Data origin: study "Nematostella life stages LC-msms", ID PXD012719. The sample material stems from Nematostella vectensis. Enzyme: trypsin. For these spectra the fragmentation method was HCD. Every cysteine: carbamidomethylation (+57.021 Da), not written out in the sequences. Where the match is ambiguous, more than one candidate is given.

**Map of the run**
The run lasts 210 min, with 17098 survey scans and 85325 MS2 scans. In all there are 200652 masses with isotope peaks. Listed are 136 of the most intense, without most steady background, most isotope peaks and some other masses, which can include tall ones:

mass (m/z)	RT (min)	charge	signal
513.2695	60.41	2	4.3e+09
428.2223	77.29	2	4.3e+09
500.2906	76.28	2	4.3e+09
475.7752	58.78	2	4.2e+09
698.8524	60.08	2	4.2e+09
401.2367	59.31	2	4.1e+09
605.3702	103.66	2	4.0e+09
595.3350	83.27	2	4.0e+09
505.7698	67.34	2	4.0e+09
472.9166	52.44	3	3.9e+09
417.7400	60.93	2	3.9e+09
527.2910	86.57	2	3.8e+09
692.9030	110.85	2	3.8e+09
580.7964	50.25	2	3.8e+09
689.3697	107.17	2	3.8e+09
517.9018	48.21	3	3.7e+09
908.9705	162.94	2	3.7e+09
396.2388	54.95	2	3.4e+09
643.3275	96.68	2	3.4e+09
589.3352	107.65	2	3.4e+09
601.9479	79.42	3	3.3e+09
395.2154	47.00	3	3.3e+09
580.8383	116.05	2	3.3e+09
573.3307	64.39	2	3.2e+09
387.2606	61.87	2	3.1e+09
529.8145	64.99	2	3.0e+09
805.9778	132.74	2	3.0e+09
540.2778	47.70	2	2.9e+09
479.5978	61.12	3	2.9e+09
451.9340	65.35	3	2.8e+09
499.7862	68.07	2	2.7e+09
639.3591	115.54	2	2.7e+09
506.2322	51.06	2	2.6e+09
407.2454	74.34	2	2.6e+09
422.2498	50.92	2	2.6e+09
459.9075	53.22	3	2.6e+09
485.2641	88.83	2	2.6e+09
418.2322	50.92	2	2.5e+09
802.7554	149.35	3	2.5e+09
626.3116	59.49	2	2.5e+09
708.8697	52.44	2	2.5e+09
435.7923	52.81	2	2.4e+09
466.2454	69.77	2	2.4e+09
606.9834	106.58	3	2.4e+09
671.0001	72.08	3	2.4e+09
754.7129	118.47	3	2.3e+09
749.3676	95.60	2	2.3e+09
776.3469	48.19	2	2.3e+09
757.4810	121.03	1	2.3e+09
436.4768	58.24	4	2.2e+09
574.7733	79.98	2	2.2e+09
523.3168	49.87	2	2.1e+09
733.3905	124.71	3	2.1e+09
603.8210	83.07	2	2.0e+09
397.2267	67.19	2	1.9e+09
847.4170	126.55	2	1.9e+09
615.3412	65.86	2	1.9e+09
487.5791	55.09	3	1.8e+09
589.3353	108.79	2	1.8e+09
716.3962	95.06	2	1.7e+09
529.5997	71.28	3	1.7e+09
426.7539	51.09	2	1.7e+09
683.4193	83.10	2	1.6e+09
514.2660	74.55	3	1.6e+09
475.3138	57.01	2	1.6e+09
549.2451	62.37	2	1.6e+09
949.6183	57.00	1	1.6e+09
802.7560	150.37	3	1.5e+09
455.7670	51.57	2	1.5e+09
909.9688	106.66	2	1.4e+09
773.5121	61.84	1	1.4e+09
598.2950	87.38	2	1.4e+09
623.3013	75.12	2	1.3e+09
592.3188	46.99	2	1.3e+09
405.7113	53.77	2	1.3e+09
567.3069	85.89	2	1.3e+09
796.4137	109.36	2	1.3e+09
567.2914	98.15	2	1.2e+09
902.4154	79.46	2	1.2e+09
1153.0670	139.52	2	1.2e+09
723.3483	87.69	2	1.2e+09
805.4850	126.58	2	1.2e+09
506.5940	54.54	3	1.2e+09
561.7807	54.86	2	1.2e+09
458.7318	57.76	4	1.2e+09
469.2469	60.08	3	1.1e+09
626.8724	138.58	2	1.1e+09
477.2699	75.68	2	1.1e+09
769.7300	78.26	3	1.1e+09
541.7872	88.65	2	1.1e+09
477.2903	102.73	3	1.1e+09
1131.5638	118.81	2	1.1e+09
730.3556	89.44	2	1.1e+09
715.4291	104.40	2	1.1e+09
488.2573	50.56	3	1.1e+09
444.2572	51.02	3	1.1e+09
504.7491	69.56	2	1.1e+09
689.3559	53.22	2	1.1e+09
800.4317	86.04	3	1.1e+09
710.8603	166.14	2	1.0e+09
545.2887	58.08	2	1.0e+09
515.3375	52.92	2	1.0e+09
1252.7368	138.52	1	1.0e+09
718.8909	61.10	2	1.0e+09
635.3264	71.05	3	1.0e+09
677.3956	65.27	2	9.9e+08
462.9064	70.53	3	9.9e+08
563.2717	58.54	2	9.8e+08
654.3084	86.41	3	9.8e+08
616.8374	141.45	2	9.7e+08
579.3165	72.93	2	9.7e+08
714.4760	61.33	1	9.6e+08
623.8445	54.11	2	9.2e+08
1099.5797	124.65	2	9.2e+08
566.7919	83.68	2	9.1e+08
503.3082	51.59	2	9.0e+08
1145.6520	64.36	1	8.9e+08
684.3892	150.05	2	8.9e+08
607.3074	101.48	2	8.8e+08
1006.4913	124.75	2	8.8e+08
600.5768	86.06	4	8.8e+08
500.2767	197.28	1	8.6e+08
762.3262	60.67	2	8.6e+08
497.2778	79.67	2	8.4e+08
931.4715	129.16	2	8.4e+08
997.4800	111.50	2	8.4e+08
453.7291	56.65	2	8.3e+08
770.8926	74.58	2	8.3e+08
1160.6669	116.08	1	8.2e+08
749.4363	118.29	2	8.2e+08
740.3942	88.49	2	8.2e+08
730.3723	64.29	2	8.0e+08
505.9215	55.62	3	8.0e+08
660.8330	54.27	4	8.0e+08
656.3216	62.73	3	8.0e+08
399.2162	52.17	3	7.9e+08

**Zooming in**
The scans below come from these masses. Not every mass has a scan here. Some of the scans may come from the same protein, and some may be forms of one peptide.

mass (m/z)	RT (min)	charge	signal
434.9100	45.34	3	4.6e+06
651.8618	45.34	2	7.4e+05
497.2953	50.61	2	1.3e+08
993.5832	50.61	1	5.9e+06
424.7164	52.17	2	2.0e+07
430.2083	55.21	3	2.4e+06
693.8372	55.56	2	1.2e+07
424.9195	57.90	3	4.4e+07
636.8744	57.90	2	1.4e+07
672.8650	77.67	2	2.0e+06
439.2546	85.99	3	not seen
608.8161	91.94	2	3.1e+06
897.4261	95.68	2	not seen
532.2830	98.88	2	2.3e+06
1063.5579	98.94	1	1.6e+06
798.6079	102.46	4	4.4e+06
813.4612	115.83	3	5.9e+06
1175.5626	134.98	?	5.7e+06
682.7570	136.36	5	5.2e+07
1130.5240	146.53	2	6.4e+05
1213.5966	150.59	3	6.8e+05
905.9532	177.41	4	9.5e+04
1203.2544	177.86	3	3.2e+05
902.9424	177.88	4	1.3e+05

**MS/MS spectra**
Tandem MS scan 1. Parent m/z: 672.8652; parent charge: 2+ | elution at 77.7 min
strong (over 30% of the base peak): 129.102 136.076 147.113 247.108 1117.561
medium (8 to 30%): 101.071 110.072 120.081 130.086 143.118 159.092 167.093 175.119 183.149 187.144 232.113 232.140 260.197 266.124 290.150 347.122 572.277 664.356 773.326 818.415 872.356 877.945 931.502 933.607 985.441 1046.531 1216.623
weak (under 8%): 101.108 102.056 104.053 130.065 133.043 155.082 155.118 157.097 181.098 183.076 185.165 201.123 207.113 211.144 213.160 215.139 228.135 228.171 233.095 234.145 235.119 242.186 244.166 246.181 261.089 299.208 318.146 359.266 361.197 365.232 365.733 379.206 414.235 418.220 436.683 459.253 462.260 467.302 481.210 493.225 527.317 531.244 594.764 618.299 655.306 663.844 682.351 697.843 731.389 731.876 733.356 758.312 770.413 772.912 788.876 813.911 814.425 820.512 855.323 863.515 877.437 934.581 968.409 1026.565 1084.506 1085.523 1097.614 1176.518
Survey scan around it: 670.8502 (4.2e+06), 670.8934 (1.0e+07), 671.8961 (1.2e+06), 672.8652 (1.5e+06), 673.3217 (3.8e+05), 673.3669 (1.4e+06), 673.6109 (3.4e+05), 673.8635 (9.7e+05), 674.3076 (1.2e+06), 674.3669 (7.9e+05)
What it could be:
* KVADISLAEWGR (near certain)
Protein: Adenosylhomocysteinase (NEMVEDRAFT_v1g234207, A7RME1)
Fragment ions:
a1 101.108
imm. E 102.056
imm. W 159.092
y1 175.119
b2-NH3 211.144
b2 228.171
y2 232.140
b3 299.208
b4 414.235
y3 418.220
b5 527.317
y5 618.299
precursor-NH3++ 664.356
y6 731.389
y7 818.415
y8 931.502
y9 1046.531
y10 1117.561
y11 1216.623

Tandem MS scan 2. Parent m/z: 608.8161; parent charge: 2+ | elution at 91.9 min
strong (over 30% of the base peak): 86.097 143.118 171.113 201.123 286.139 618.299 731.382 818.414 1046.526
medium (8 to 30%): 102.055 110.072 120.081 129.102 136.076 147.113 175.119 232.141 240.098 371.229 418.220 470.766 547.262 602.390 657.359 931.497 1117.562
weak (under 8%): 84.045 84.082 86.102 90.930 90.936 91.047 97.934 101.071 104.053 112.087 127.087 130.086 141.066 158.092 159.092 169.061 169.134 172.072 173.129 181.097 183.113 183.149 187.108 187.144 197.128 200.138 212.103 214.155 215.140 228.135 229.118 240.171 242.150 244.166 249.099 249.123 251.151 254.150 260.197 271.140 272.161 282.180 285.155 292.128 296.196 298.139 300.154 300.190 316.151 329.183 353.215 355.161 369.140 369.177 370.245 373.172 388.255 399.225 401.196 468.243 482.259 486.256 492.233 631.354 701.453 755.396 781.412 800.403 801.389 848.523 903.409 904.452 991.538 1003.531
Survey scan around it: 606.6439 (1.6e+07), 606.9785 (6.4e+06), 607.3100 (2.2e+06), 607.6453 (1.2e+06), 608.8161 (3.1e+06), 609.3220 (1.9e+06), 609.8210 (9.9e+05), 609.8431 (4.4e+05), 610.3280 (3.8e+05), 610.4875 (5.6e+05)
Relative to scan 1, the neutral mass is about 128.10 Da lighter. Recurring here: scan 1's y2, y3, y5, y6, y7, y8, y9 and y10. Shifted by that mass: scan 1's b3 to 171.113 (b2 here), b4 to 286.139 (b3 here), b5 to 399.225 (b4 here).
What it could be:
* VADISLAEWGR (very likely)
Protein: Adenosylhomocysteinase (NEMVEDRAFT_v1g234207, A7RME1)
Fragment ions:
imm. E-H2O 84.045
imm. L/I 86.097
imm. E 102.055
imm. R-NH3 112.087
a2 143.118
y1-NH3 158.092
imm. W 159.092
b2 171.113
IS-CO internal 173.129
y1 175.119
IS-H2O internal 183.113
IS internal 201.123
DI internal 229.118
y2 232.141
SLA-H2O internal 254.150
SLA internal 272.161
b3 286.139
DIS-H2O internal 298.139
ADI internal 300.154
DIS internal 316.151
a4 371.229
b4 399.225
y3-NH3 401.196
y3 418.220
b5-H2O 468.243
b5 486.256
y4 547.262
y5 618.299
y6 731.382
b8-H2O 781.412
y7-H2O 800.403
y7-NH3 801.389
y7 818.414
y8 931.497
y9 1046.526
y10 1117.562

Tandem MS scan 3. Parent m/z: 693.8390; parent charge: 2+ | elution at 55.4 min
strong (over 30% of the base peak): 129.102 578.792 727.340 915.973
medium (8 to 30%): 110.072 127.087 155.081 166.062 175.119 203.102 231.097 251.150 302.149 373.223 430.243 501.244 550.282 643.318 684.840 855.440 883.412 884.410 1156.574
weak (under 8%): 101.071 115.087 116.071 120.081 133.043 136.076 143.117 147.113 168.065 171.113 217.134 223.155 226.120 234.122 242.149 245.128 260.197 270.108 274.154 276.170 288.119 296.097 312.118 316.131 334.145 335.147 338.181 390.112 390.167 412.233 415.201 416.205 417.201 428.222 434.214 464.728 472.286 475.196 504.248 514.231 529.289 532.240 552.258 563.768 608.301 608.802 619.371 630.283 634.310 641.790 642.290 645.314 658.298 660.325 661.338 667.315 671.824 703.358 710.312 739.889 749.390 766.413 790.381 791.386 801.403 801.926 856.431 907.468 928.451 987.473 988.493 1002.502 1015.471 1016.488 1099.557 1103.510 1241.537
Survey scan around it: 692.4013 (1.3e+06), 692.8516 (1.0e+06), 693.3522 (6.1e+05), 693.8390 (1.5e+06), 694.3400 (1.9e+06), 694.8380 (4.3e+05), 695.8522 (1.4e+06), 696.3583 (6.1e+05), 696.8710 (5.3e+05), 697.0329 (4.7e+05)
What it could be:
* TEGPFKPEYYR (near certain)
Protein: Adenosylhomocysteinase (NEMVEDRAFT_v1g234207, A7RME1)
Fragment ions:
imm. F 120.081
GP-CO internal 127.087
imm. Y 136.076
GP internal 155.081
y1 175.119
a2 203.102
PF-CO internal 217.134
b2 231.097
PF internal 245.128
b3-H2O 270.108
FK internal 276.170
b3 288.119
GPF internal 302.149
y2 338.181
PFK internal 373.223
PEY internal 390.167
y6++ 428.222
GPFK internal 430.243
y3 501.244
a5 504.248
b5-H2O 514.231
b5 532.240
y8++ 550.282
y9++ 578.792
y4 630.283
y10-H2O++ 634.310
y10++ 643.318
b6 660.325
precursor-H2O++ 684.840
y5-NH3 710.312
y5 727.340
y6 855.440
y7 1002.502
y8 1099.557
y9 1156.574

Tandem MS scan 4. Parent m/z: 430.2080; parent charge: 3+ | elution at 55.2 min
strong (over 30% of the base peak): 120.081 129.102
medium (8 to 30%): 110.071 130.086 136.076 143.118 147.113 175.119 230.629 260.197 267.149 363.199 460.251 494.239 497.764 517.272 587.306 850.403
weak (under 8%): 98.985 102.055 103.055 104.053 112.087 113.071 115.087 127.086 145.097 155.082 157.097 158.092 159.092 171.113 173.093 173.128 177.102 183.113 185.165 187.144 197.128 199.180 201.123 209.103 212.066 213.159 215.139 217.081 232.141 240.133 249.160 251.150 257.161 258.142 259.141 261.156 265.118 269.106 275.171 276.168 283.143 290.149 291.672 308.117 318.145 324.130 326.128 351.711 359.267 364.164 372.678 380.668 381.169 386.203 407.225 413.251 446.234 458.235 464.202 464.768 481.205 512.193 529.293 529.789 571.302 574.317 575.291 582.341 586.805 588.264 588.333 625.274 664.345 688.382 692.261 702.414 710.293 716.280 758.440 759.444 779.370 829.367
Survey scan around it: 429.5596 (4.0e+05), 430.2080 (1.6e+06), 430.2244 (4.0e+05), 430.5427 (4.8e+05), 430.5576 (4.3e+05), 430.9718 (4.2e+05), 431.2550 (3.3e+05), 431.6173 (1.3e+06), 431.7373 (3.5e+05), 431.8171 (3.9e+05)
What it could be:
* LGMHADFGPSTR (near certain)
Protein: PGAP2-interacting protein (NEMVEDRAFT_v1g179127, A7RKW4)
Fragment ions:
imm. M 104.053
imm. H 110.071
imm. R-NH3 112.087
imm. F 120.081
a2 143.118
y1-NH3 158.092
b2 171.113
y1 175.119
y4++ 230.629
y5++ 259.141
y2 276.168
HAD internal 324.130
GMH internal 326.128
y3 363.199
y4 460.251
y9++ 494.239
y5 517.272
y11++ 588.264
b6 625.274
y6 664.345
y7 779.370
b8 829.367
y8 850.403

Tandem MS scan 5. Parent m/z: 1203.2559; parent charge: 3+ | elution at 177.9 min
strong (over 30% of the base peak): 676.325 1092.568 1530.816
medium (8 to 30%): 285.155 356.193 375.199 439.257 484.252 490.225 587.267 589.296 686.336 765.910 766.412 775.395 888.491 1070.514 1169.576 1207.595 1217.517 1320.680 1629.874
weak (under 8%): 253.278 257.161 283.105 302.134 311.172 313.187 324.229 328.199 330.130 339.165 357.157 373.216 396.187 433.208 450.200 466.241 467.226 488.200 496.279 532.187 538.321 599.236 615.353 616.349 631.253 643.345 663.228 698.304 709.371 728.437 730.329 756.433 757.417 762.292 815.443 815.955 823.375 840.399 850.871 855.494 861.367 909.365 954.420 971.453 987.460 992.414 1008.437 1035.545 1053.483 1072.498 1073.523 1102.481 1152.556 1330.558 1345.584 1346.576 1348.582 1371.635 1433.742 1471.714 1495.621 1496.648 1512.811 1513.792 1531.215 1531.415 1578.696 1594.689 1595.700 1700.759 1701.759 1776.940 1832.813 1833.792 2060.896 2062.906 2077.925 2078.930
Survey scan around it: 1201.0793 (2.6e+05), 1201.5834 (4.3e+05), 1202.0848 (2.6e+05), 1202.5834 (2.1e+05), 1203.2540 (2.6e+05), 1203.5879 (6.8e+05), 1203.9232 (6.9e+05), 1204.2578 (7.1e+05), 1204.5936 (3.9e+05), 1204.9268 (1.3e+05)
What it could be:
* GNLAQPQMMVVSDVDDMFVPLLDGFLVSVDEAR (near certain)
Protein: Protein transport protein Sec24C (NEMVEDRAFT_v1g103120, A7S3D9)
Fragment ions:
a3 257.161
b3 285.155
VSD internal 302.134
LAQ internal 313.187
PLL internal 324.229
a4 328.199
DVD internal 330.130
b4-NH3 339.165
b4 356.193
PQM internal 357.157
y3 375.199
LDGF internal 433.208
PLLD internal 439.257
b5-H2O 466.241
b5-NH3 467.226
b5 484.252
PQMM internal 488.200
y4 490.225
PLLDG internal 496.279
PQMMV internal 587.267
y5 589.296
PLLDGF internal 643.345
y6 676.325
PQMMVV internal 686.336
b7 709.371
y14++ 765.910
y14++ 13C 766.412
y7 775.395
y15++ 815.443
b8-NH3 823.375
b8 840.399
b9-NH3 954.420
b9 971.453
y9 1035.545
b10-NH3 1053.483
b10 1070.514
y10 1092.568
b11-NH3 1152.556
b11 1169.576
y11 1207.595
y12 1320.680
b13 1371.635
y14-H2O 1512.811
y14-NH3 1513.792
y14 1530.816
y15 1629.874
b16 1700.759
b16 13C 1701.759
y16 1776.940
b19-NH3 2060.896
b19 2077.925
b19 13C 2078.930

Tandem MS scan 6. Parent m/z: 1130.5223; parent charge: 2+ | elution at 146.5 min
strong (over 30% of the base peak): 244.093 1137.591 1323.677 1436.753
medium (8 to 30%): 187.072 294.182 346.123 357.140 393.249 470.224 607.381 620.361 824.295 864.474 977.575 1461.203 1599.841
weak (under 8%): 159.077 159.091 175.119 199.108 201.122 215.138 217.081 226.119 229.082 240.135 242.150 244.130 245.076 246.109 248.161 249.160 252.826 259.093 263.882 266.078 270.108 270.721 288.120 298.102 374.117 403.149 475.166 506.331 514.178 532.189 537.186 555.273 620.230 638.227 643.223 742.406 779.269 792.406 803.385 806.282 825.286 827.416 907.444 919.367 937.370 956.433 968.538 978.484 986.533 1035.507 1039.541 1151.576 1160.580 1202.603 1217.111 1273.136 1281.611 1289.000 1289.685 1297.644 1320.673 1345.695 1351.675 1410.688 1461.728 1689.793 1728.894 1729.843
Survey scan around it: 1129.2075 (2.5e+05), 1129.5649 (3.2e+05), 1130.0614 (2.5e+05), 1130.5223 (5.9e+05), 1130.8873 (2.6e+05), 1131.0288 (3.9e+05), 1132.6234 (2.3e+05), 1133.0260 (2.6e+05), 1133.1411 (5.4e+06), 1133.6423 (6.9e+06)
What it could be:
* GETDEEYIWCIEQTLVFK (near certain)
Protein: Adenosylhomocysteinase (NEMVEDRAFT_v1g234207, A7RME1)
Fragment ions:
a2 159.077
imm. W 159.091
b2 187.072
TL internal 215.138
TD internal 217.081
DE internal 245.076
EE internal 259.093
b3-H2O 270.108
b3 288.120
y2 294.182
ETD internal 346.123
DEE internal 374.117
y3 393.249
b4 403.149
ETDE internal 475.166
y4 506.331
b5-H2O 514.178
b5 532.189
DEEY internal 537.186
y5 607.381
b6-H2O 643.223
b7-H2O 806.282
b7 824.295
y7 864.474
b8-H2O 919.367
b8 937.370
y8 977.575
y9 1137.591
y10 1323.677
y11 1436.753
y12 1599.841
y13 1728.894

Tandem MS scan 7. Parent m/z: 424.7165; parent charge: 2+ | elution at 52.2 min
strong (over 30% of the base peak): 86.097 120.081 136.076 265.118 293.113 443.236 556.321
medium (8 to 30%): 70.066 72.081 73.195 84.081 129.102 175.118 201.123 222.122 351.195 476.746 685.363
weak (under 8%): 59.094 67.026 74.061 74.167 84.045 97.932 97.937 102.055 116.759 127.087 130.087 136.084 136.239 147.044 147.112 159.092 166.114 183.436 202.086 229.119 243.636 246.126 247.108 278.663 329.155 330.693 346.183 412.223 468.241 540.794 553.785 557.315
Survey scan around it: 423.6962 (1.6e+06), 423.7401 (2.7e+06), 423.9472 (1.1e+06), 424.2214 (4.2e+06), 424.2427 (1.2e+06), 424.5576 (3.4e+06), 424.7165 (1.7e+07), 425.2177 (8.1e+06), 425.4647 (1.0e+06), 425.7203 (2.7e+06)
What it could be:
* YELPNGR (near certain)
Protein: Adenosylhomocysteinase (NEMVEDRAFT_v1g234207, A7RME1)
Fragment ions:
imm. P 70.066
imm. E-H2O 84.045
imm. L/I 86.097
imm. E 102.055
imm. Y 136.076
y1 175.118
y4++ 222.122
a2 265.118
y5++ 278.663
b2 293.113
y3-NH3 329.155
y3 346.183
y4 443.236
y5 556.321
y6 685.363

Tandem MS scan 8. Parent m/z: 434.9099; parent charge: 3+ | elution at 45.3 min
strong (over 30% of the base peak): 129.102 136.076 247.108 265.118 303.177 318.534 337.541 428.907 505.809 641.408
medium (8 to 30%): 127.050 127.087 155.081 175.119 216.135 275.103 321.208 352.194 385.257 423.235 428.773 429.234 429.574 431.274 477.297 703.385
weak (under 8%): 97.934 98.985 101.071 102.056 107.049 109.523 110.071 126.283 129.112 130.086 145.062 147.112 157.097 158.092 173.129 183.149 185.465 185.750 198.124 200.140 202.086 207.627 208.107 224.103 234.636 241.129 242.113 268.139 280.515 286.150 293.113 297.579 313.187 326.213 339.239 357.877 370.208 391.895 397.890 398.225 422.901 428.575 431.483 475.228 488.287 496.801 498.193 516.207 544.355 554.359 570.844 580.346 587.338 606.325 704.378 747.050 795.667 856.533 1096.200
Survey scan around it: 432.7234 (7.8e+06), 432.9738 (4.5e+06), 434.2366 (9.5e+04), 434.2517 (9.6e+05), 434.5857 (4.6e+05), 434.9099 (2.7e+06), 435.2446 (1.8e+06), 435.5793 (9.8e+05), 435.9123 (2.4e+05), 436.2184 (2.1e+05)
What it could be:
* EYGPSKPLKGAR (near certain)
Protein: Adenosylhomocysteinase (NEMVEDRAFT_v1g234207, A7RME1)
Fragment ions:
a1 102.056
GP-CO internal 127.087
imm. R 129.112
imm. Y 136.076
GP internal 155.081
y1-NH3 158.092
y1 175.119
SK-H2O internal 198.124
y4-NH3++ 207.627
SK internal 216.135
GPS-H2O internal 224.103
GPS internal 242.113
a2 265.118
b2-H2O 275.103
y3-NH3 286.150
b2 293.113
y3 303.177
PSK internal 313.187
y9+++ 318.534
y6++ 321.208
y10+++ 337.541
KPL internal 339.239
GPSK internal 370.208
y7++ 385.257
y11+++ 391.895
y8++ 428.773
precursor-H2O+++ 428.907
precursor-NH3+++ 429.234
y4 431.274
y9++ 477.297
y10-H2O++ 496.801
y10++ 505.809
b5-H2O 516.207
y5 544.355
y11++ 587.338
y6 641.408
y8 856.533

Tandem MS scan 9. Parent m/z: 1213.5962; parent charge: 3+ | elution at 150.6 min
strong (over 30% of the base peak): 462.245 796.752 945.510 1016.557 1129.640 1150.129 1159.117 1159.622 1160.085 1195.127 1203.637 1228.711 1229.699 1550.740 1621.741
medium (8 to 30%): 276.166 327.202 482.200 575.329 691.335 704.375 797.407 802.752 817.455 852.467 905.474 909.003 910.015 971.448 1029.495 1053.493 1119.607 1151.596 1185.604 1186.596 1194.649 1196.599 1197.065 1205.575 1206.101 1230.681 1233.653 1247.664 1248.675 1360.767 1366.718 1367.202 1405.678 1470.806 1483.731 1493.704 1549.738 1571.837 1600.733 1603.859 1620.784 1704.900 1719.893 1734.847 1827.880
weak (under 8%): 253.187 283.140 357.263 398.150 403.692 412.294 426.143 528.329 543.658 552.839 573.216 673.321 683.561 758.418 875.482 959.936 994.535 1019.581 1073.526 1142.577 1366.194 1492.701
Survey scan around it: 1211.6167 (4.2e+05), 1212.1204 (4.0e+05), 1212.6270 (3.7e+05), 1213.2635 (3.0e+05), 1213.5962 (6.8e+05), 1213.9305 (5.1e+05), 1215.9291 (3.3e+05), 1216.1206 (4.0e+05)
What it could be:
* LVNLGCAMGHPSFVM[Oxidation]SNSFTNQVLAQIELWTR picked at isotope +2 (very likely)
Protein: Adenosylhomocysteinase (NEMVEDRAFT_v1g234207, A7RME1)
Fragment ions:
y2 276.166
b3 327.202
y3 462.245
y4 575.329
y5 704.375
y6 817.455
y7 945.510
b18++ 959.936
y8 1016.557
b10 1053.493
y9 1129.640
y10 1228.711
y12 1470.806
b14 1483.731
y13 1571.837

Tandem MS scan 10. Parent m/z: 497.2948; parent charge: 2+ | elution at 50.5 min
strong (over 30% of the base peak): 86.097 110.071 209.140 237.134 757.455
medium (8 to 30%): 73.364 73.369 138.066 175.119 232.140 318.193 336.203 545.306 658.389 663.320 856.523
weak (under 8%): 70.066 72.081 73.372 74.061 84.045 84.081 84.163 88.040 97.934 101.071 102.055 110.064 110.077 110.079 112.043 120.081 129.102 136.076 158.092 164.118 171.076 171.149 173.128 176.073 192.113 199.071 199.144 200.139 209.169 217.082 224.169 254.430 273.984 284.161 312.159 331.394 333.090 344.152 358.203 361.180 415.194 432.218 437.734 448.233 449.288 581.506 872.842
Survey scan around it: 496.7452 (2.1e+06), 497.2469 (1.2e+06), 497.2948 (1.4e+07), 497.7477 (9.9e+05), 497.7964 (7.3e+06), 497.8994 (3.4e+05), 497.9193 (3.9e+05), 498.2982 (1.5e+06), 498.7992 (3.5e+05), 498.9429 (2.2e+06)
What it could be:
* HVVLLAEGR (near certain)
Protein: Adenosylhomocysteinase (NEMVEDRAFT_v1g234207, A7RME1)
Fragment ions:
imm. V 72.081
imm. E-H2O 84.045
imm. L/I 86.097
imm. E 102.055
imm. H 110.071
y1-NH3 158.092
VV-CO internal 171.149
y1 175.119
VV internal 199.144
a2 209.140
y2 232.140
b2 237.134
b3-H2O 318.193
b3 336.203
y3-NH3 344.152
y3 361.180
y4-NH3 415.194
y4 432.218
b4 449.288
y5 545.306
y6 658.389
y7 757.455
y8 856.523

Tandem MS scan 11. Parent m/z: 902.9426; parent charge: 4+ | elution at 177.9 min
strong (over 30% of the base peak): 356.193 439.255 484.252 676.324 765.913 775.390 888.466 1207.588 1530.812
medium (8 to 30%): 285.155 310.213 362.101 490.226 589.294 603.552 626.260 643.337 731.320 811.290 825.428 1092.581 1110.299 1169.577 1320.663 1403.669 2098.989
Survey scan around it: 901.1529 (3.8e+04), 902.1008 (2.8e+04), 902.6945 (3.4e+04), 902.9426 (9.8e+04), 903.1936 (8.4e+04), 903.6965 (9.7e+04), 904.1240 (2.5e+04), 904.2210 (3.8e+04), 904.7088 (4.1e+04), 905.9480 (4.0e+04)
What it could be:
* GNLAQPQMMVVSDVDDMFVPLLDGFLVSVDEAR picked at isotope +1 (very likely)
Protein: Protein transport protein Sec24C (NEMVEDRAFT_v1g103120, A7S3D9)
Fragment ions:
b3 285.155
VPL internal 310.213
b4 356.193
DDM internal 362.101
PLLD internal 439.255
b5 484.252
y4 490.226
y5 589.294
y6 676.324
y14++ 765.913
y7 775.390
y8 888.466
y10 1092.581
b11 1169.577
y11 1207.588
y12 1320.663
y14 1530.812

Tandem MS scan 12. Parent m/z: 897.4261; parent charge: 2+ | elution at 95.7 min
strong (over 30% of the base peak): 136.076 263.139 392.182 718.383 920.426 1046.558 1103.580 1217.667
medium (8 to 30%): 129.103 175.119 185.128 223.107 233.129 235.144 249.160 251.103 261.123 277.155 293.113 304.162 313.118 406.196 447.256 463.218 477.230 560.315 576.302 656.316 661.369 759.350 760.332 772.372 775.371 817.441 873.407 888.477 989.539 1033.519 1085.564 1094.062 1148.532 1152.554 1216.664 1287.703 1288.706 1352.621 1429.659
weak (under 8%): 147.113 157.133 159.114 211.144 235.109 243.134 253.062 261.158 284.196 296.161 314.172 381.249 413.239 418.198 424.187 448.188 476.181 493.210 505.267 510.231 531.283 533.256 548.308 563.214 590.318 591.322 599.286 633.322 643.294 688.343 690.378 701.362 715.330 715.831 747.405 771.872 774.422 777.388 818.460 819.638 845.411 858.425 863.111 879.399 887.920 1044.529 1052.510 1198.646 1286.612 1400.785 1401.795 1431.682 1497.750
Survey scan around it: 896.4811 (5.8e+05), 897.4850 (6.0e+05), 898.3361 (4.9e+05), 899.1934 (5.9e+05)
What it could be:
* SYLGSHDLPGWFEER picked at isotope +1 (very likely)
Protein: PGAP2-interacting protein (NEMVEDRAFT_v1g179127, A7RKW4)
Fragment ions:
imm. Y 136.076
y1 175.119
a2 223.107
b2 251.103
y2 304.162
y10++ 643.294
y12++ 715.330
y12++ 13C 715.831
b7 760.332
y13++ 771.872
y13++ 13C 772.372
a8 845.411
b8 873.407
precursor-H2O++ 887.920
y7 920.426
y8 1033.519
y9 1148.532
y12 1429.659

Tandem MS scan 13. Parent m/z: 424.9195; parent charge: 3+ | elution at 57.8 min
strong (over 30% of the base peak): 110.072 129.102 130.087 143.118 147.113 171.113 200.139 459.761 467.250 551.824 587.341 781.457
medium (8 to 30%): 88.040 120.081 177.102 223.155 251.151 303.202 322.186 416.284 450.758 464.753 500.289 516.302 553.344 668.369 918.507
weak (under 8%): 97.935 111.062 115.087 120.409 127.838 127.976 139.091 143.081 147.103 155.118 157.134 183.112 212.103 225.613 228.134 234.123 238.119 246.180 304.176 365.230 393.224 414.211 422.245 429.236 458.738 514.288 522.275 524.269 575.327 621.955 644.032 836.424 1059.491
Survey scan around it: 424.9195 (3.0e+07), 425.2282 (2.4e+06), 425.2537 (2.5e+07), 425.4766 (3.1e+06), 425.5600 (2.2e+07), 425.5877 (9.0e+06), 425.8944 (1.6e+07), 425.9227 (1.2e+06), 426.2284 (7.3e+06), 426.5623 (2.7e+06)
What it could be:
* VAALHLDHLGVK (near certain)
Protein: Adenosylhomocysteinase (NEMVEDRAFT_v1g234207, A7RME1)
Fragment ions:
imm. D 88.040
imm. H 110.072
AA-CO internal 115.087
y1-H2O 129.102
y1-NH3 130.087
AA internal 143.081
a2 143.118
y1 147.113
b2 171.113
LH-CO internal 223.155
y2 246.180
LH internal 251.151
y3 303.202
ALH internal 322.186
AALH internal 393.224
y4 416.284
b8++ 429.236
y8-H2O++ 450.758
y8++ 459.761
b10++ 514.288
y9++ 516.302
y10++ 551.824
y5 553.344
y11++ 587.341
y6 668.369
y7 781.457
y8 918.507

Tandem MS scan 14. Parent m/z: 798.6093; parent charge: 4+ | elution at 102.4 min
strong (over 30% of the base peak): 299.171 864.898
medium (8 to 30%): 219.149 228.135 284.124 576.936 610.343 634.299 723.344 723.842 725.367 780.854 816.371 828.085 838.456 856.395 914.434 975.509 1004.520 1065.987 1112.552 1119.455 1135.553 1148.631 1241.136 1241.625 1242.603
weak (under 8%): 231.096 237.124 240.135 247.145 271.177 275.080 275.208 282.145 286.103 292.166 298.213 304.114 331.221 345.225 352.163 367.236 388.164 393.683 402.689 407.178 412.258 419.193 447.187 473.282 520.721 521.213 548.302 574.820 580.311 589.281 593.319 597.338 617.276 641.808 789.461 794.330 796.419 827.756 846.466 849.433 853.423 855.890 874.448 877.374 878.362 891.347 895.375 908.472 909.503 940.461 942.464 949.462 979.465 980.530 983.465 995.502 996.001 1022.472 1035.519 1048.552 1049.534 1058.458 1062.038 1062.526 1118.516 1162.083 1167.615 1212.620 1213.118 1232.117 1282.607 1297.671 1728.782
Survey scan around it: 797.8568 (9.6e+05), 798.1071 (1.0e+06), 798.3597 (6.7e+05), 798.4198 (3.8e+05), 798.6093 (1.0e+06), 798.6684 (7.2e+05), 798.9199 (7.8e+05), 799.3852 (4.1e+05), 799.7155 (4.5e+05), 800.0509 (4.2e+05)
What it could be:
* FVCNICTYSSEVPADYFCHLDHQGLR picked at isotope +3 (near certain)
Protein: Protein transport protein Sec24C (NEMVEDRAFT_v1g103120, A7S3D9)
Fragment ions:
a2 219.149
NI internal 228.135
b2 247.145
y2-NH3 271.177
CN internal 275.080
PAD internal 284.124
SSE-H2O internal 286.103
QGL internal 299.171
SSE internal 304.114
y3 345.225
CNI internal 388.164
b3 407.178
PADY internal 447.187
y4 473.282
b4 521.213
y14+++ 576.936
y5-NH3 593.319
y5 610.343
b5-NH3 617.276
b5 634.299
y10++ 641.808
y11++ 723.344
y11++ 13C 723.842
y6 725.367
y12++ 780.854
b6 794.330
y13++ 816.371
y7 838.456
y14-H2O++ 855.890
y14-NH3++ 856.395
y14++ 864.898
b7-H2O 877.374
b7-NH3 878.362
b7 895.375
y15++ 914.434
y8 975.509
y17++ 1022.472
b8 1058.458
y18++ 1065.987
y9-NH3 1118.516
y9 1135.553
y10 1282.607
y14 1728.782

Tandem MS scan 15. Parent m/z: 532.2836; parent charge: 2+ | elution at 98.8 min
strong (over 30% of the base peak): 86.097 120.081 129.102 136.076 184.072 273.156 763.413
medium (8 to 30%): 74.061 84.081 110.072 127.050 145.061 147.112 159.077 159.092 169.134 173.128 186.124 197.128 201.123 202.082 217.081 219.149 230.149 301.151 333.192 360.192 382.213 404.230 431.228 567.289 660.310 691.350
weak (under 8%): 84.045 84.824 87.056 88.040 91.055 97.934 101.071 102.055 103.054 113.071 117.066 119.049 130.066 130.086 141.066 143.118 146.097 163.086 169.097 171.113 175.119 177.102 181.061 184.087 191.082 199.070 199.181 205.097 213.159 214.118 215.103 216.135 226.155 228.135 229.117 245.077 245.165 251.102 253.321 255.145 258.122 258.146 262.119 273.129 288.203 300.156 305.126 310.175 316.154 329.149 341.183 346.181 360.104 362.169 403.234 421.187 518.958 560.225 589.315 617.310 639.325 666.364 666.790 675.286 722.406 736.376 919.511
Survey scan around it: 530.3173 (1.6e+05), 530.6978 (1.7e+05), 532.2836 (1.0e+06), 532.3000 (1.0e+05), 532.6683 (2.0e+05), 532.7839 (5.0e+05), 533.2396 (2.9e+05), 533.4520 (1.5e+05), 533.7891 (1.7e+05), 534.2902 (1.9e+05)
What it could be:
* [Carbamyl]-TGVPVYAWK (very likely)
Protein: Adenosylhomocysteinase (NEMVEDRAFT_v1g234207, A7RME1)
Fragment ions:
imm. T 74.061
imm. K-NH3 84.081
a1 117.066
y1-H2O 129.102
y1-NH3 130.086
imm. Y 136.076
b1 145.061
y1 147.112
imm. W 159.092
b2-H2O 184.072
b2 202.082
a3 273.156
b3 301.151
y2 333.192
PVY internal 360.192
y6++ 382.213
y3 404.230
YAW internal 421.187
PVYA internal 431.228
y4 567.289
PVYAW internal 617.310
y5 666.364
y6 763.413
y8 919.511

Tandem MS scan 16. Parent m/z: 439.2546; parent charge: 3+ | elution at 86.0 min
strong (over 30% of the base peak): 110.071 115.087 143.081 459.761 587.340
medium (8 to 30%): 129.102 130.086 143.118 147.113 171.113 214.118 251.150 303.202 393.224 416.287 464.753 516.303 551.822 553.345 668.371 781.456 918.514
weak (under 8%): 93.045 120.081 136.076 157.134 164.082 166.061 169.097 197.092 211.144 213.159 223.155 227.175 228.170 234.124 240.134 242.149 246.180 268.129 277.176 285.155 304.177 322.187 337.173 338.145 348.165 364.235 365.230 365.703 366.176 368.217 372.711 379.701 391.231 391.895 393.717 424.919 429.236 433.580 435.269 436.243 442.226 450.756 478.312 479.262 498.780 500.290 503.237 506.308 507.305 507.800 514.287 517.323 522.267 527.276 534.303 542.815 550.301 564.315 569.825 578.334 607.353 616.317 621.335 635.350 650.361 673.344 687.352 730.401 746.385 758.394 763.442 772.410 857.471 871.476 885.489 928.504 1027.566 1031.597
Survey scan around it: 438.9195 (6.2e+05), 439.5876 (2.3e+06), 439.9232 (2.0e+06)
Compared with scan 13, the neutral mass is about 43.01 Da heavier. Recurring here: scan 13's y5, y6, y7, y8, y8++, y9++, y10++ and y11++. Moved by the same mass: scan 13's b2 to 214.118.
What it could be:
* [Carbamyl]-VAALHLDHLGVK (very likely)
Protein: Adenosylhomocysteinase (NEMVEDRAFT_v1g234207, A7RME1)
Fragment ions:
imm. H 110.071
a1 115.087
y1-H2O 129.102
y1-NH3 130.086
b1 143.081
LG-CO internal 143.118
y1 147.113
LG internal 171.113
b2 214.118
LH-CO internal 223.155
y2-H2O 228.170
y2 246.180
LH internal 251.150
y5++ 277.176
b3 285.155
y3 303.202
ALH internal 322.187
LHL internal 364.235
HLD internal 366.176
y10+++ 368.217
y7++ 391.231
y11+++ 391.895
AALH internal 393.224
y4 416.287
precursor-NH3+++ 433.580
ALHL internal 435.269
y8-H2O++ 450.756
y8++ 459.761
LHLD internal 479.262
HLDH internal 503.237
y9++ 516.303
y10-H2O++ 542.815
y10++ 551.822
y5 553.345
y11-H2O++ 578.334
y11++ 587.340
y6-H2O 650.361
y6 668.371
y7-H2O 763.442
y7 781.456
y8 918.514
y9 1031.597

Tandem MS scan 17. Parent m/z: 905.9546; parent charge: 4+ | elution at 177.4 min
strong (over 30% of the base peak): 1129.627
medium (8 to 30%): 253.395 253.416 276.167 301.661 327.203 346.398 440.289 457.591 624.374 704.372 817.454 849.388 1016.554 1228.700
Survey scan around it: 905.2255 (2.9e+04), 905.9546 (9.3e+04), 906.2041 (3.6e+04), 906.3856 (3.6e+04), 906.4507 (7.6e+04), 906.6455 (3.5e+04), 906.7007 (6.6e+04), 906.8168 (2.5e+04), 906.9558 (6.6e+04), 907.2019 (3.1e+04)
What it could be:
* LVNLGCAMGHPSFVMSNSFTNQVLAQIELWTR (very likely)
Protein: Adenosylhomocysteinase (NEMVEDRAFT_v1g234207, A7RME1)
Fragment ions:
y2 276.167
b3 327.203
b4 440.289
y5 704.372
y6 817.454
y8 1016.554
y9 1129.627
y10 1228.700

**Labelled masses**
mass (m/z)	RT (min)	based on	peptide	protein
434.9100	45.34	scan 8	EYGPSKPLKGAR	Adenosylhomocysteinase (A7RME1)
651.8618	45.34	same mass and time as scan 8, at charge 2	EYGPSKPLKGAR	Adenosylhomocysteinase (A7RME1)
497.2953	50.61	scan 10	HVVLLAEGR	Adenosylhomocysteinase (A7RME1)
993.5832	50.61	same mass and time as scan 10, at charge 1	HVVLLAEGR	Adenosylhomocysteinase (A7RME1)
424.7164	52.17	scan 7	YELPNGR	Adenosylhomocysteinase (A7RME1)
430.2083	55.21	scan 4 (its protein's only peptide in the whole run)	LGMHADFGPSTR	PGAP2-interacting protein (A7RKW4) (rests on one peptide)
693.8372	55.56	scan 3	TEGPFKPEYYR	Adenosylhomocysteinase (A7RME1)
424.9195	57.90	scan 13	VAALHLDHLGVK	Adenosylhomocysteinase (A7RME1)
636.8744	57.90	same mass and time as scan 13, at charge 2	VAALHLDHLGVK	Adenosylhomocysteinase (A7RME1)
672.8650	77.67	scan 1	KVADISLAEWGR	Adenosylhomocysteinase (A7RME1)
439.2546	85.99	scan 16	[Carbamyl]-VAALHLDHLGVK	Adenosylhomocysteinase (A7RME1)
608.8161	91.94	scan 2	VADISLAEWGR	Adenosylhomocysteinase (A7RME1)
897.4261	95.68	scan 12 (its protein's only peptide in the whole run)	SYLGSHDLPGWFEER picked at isotope +1	PGAP2-interacting protein (A7RKW4) (rests on one peptide)
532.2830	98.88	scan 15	[Carbamyl]-TGVPVYAWK	Adenosylhomocysteinase (A7RME1)
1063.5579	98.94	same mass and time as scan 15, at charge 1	[Carbamyl]-TGVPVYAWK	Adenosylhomocysteinase (A7RME1)
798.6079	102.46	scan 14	FVCNICTYSSEVPADYFCHLDHQGLR picked at isotope +3	Protein transport protein Sec24C (A7S3D9)
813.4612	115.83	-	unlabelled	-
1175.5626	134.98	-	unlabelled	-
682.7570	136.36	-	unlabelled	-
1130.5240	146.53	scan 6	GETDEEYIWCIEQTLVFK	Adenosylhomocysteinase (A7RME1)
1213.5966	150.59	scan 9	LVNLGCAMGHPSFVM[Oxidation]SNSFTNQVLAQIELWTR picked at isotope +2	Adenosylhomocysteinase (A7RME1)
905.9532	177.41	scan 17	LVNLGCAMGHPSFVMSNSFTNQVLAQIELWTR	Adenosylhomocysteinase (A7RME1)
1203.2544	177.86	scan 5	GNLAQPQMMVVSDVDDMFVPLLDGFLVSVDEAR	Protein transport protein Sec24C (A7S3D9)
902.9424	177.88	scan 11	GNLAQPQMMVVSDVDDMFVPLLDGFLVSVDEAR picked at isotope +1	Protein transport protein Sec24C (A7S3D9)

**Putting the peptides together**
- Scans 1, 2, 3, 6, 7, 8, 9, 10, 13, 15, 16 and 17: 10 peptides of Adenosylhomocysteinase (NEMVEDRAFT_v1g234207, A7RME1). These scans cover residues 10-21, 40-51, 97-123, 330-377, 396-407 and 423-433 of its 434 residues.
- Scans 4 and 12: 2 peptides of PGAP2-interacting protein (NEMVEDRAFT_v1g179127, A7RKW4). These scans cover residues 205-231 of its 433 residues.
- Scans 5, 11 and 14: 2 peptides of Protein transport protein Sec24C (NEMVEDRAFT_v1g103120, A7S3D9). These scans cover residues 284-309 and 402-434 of its 934 residues.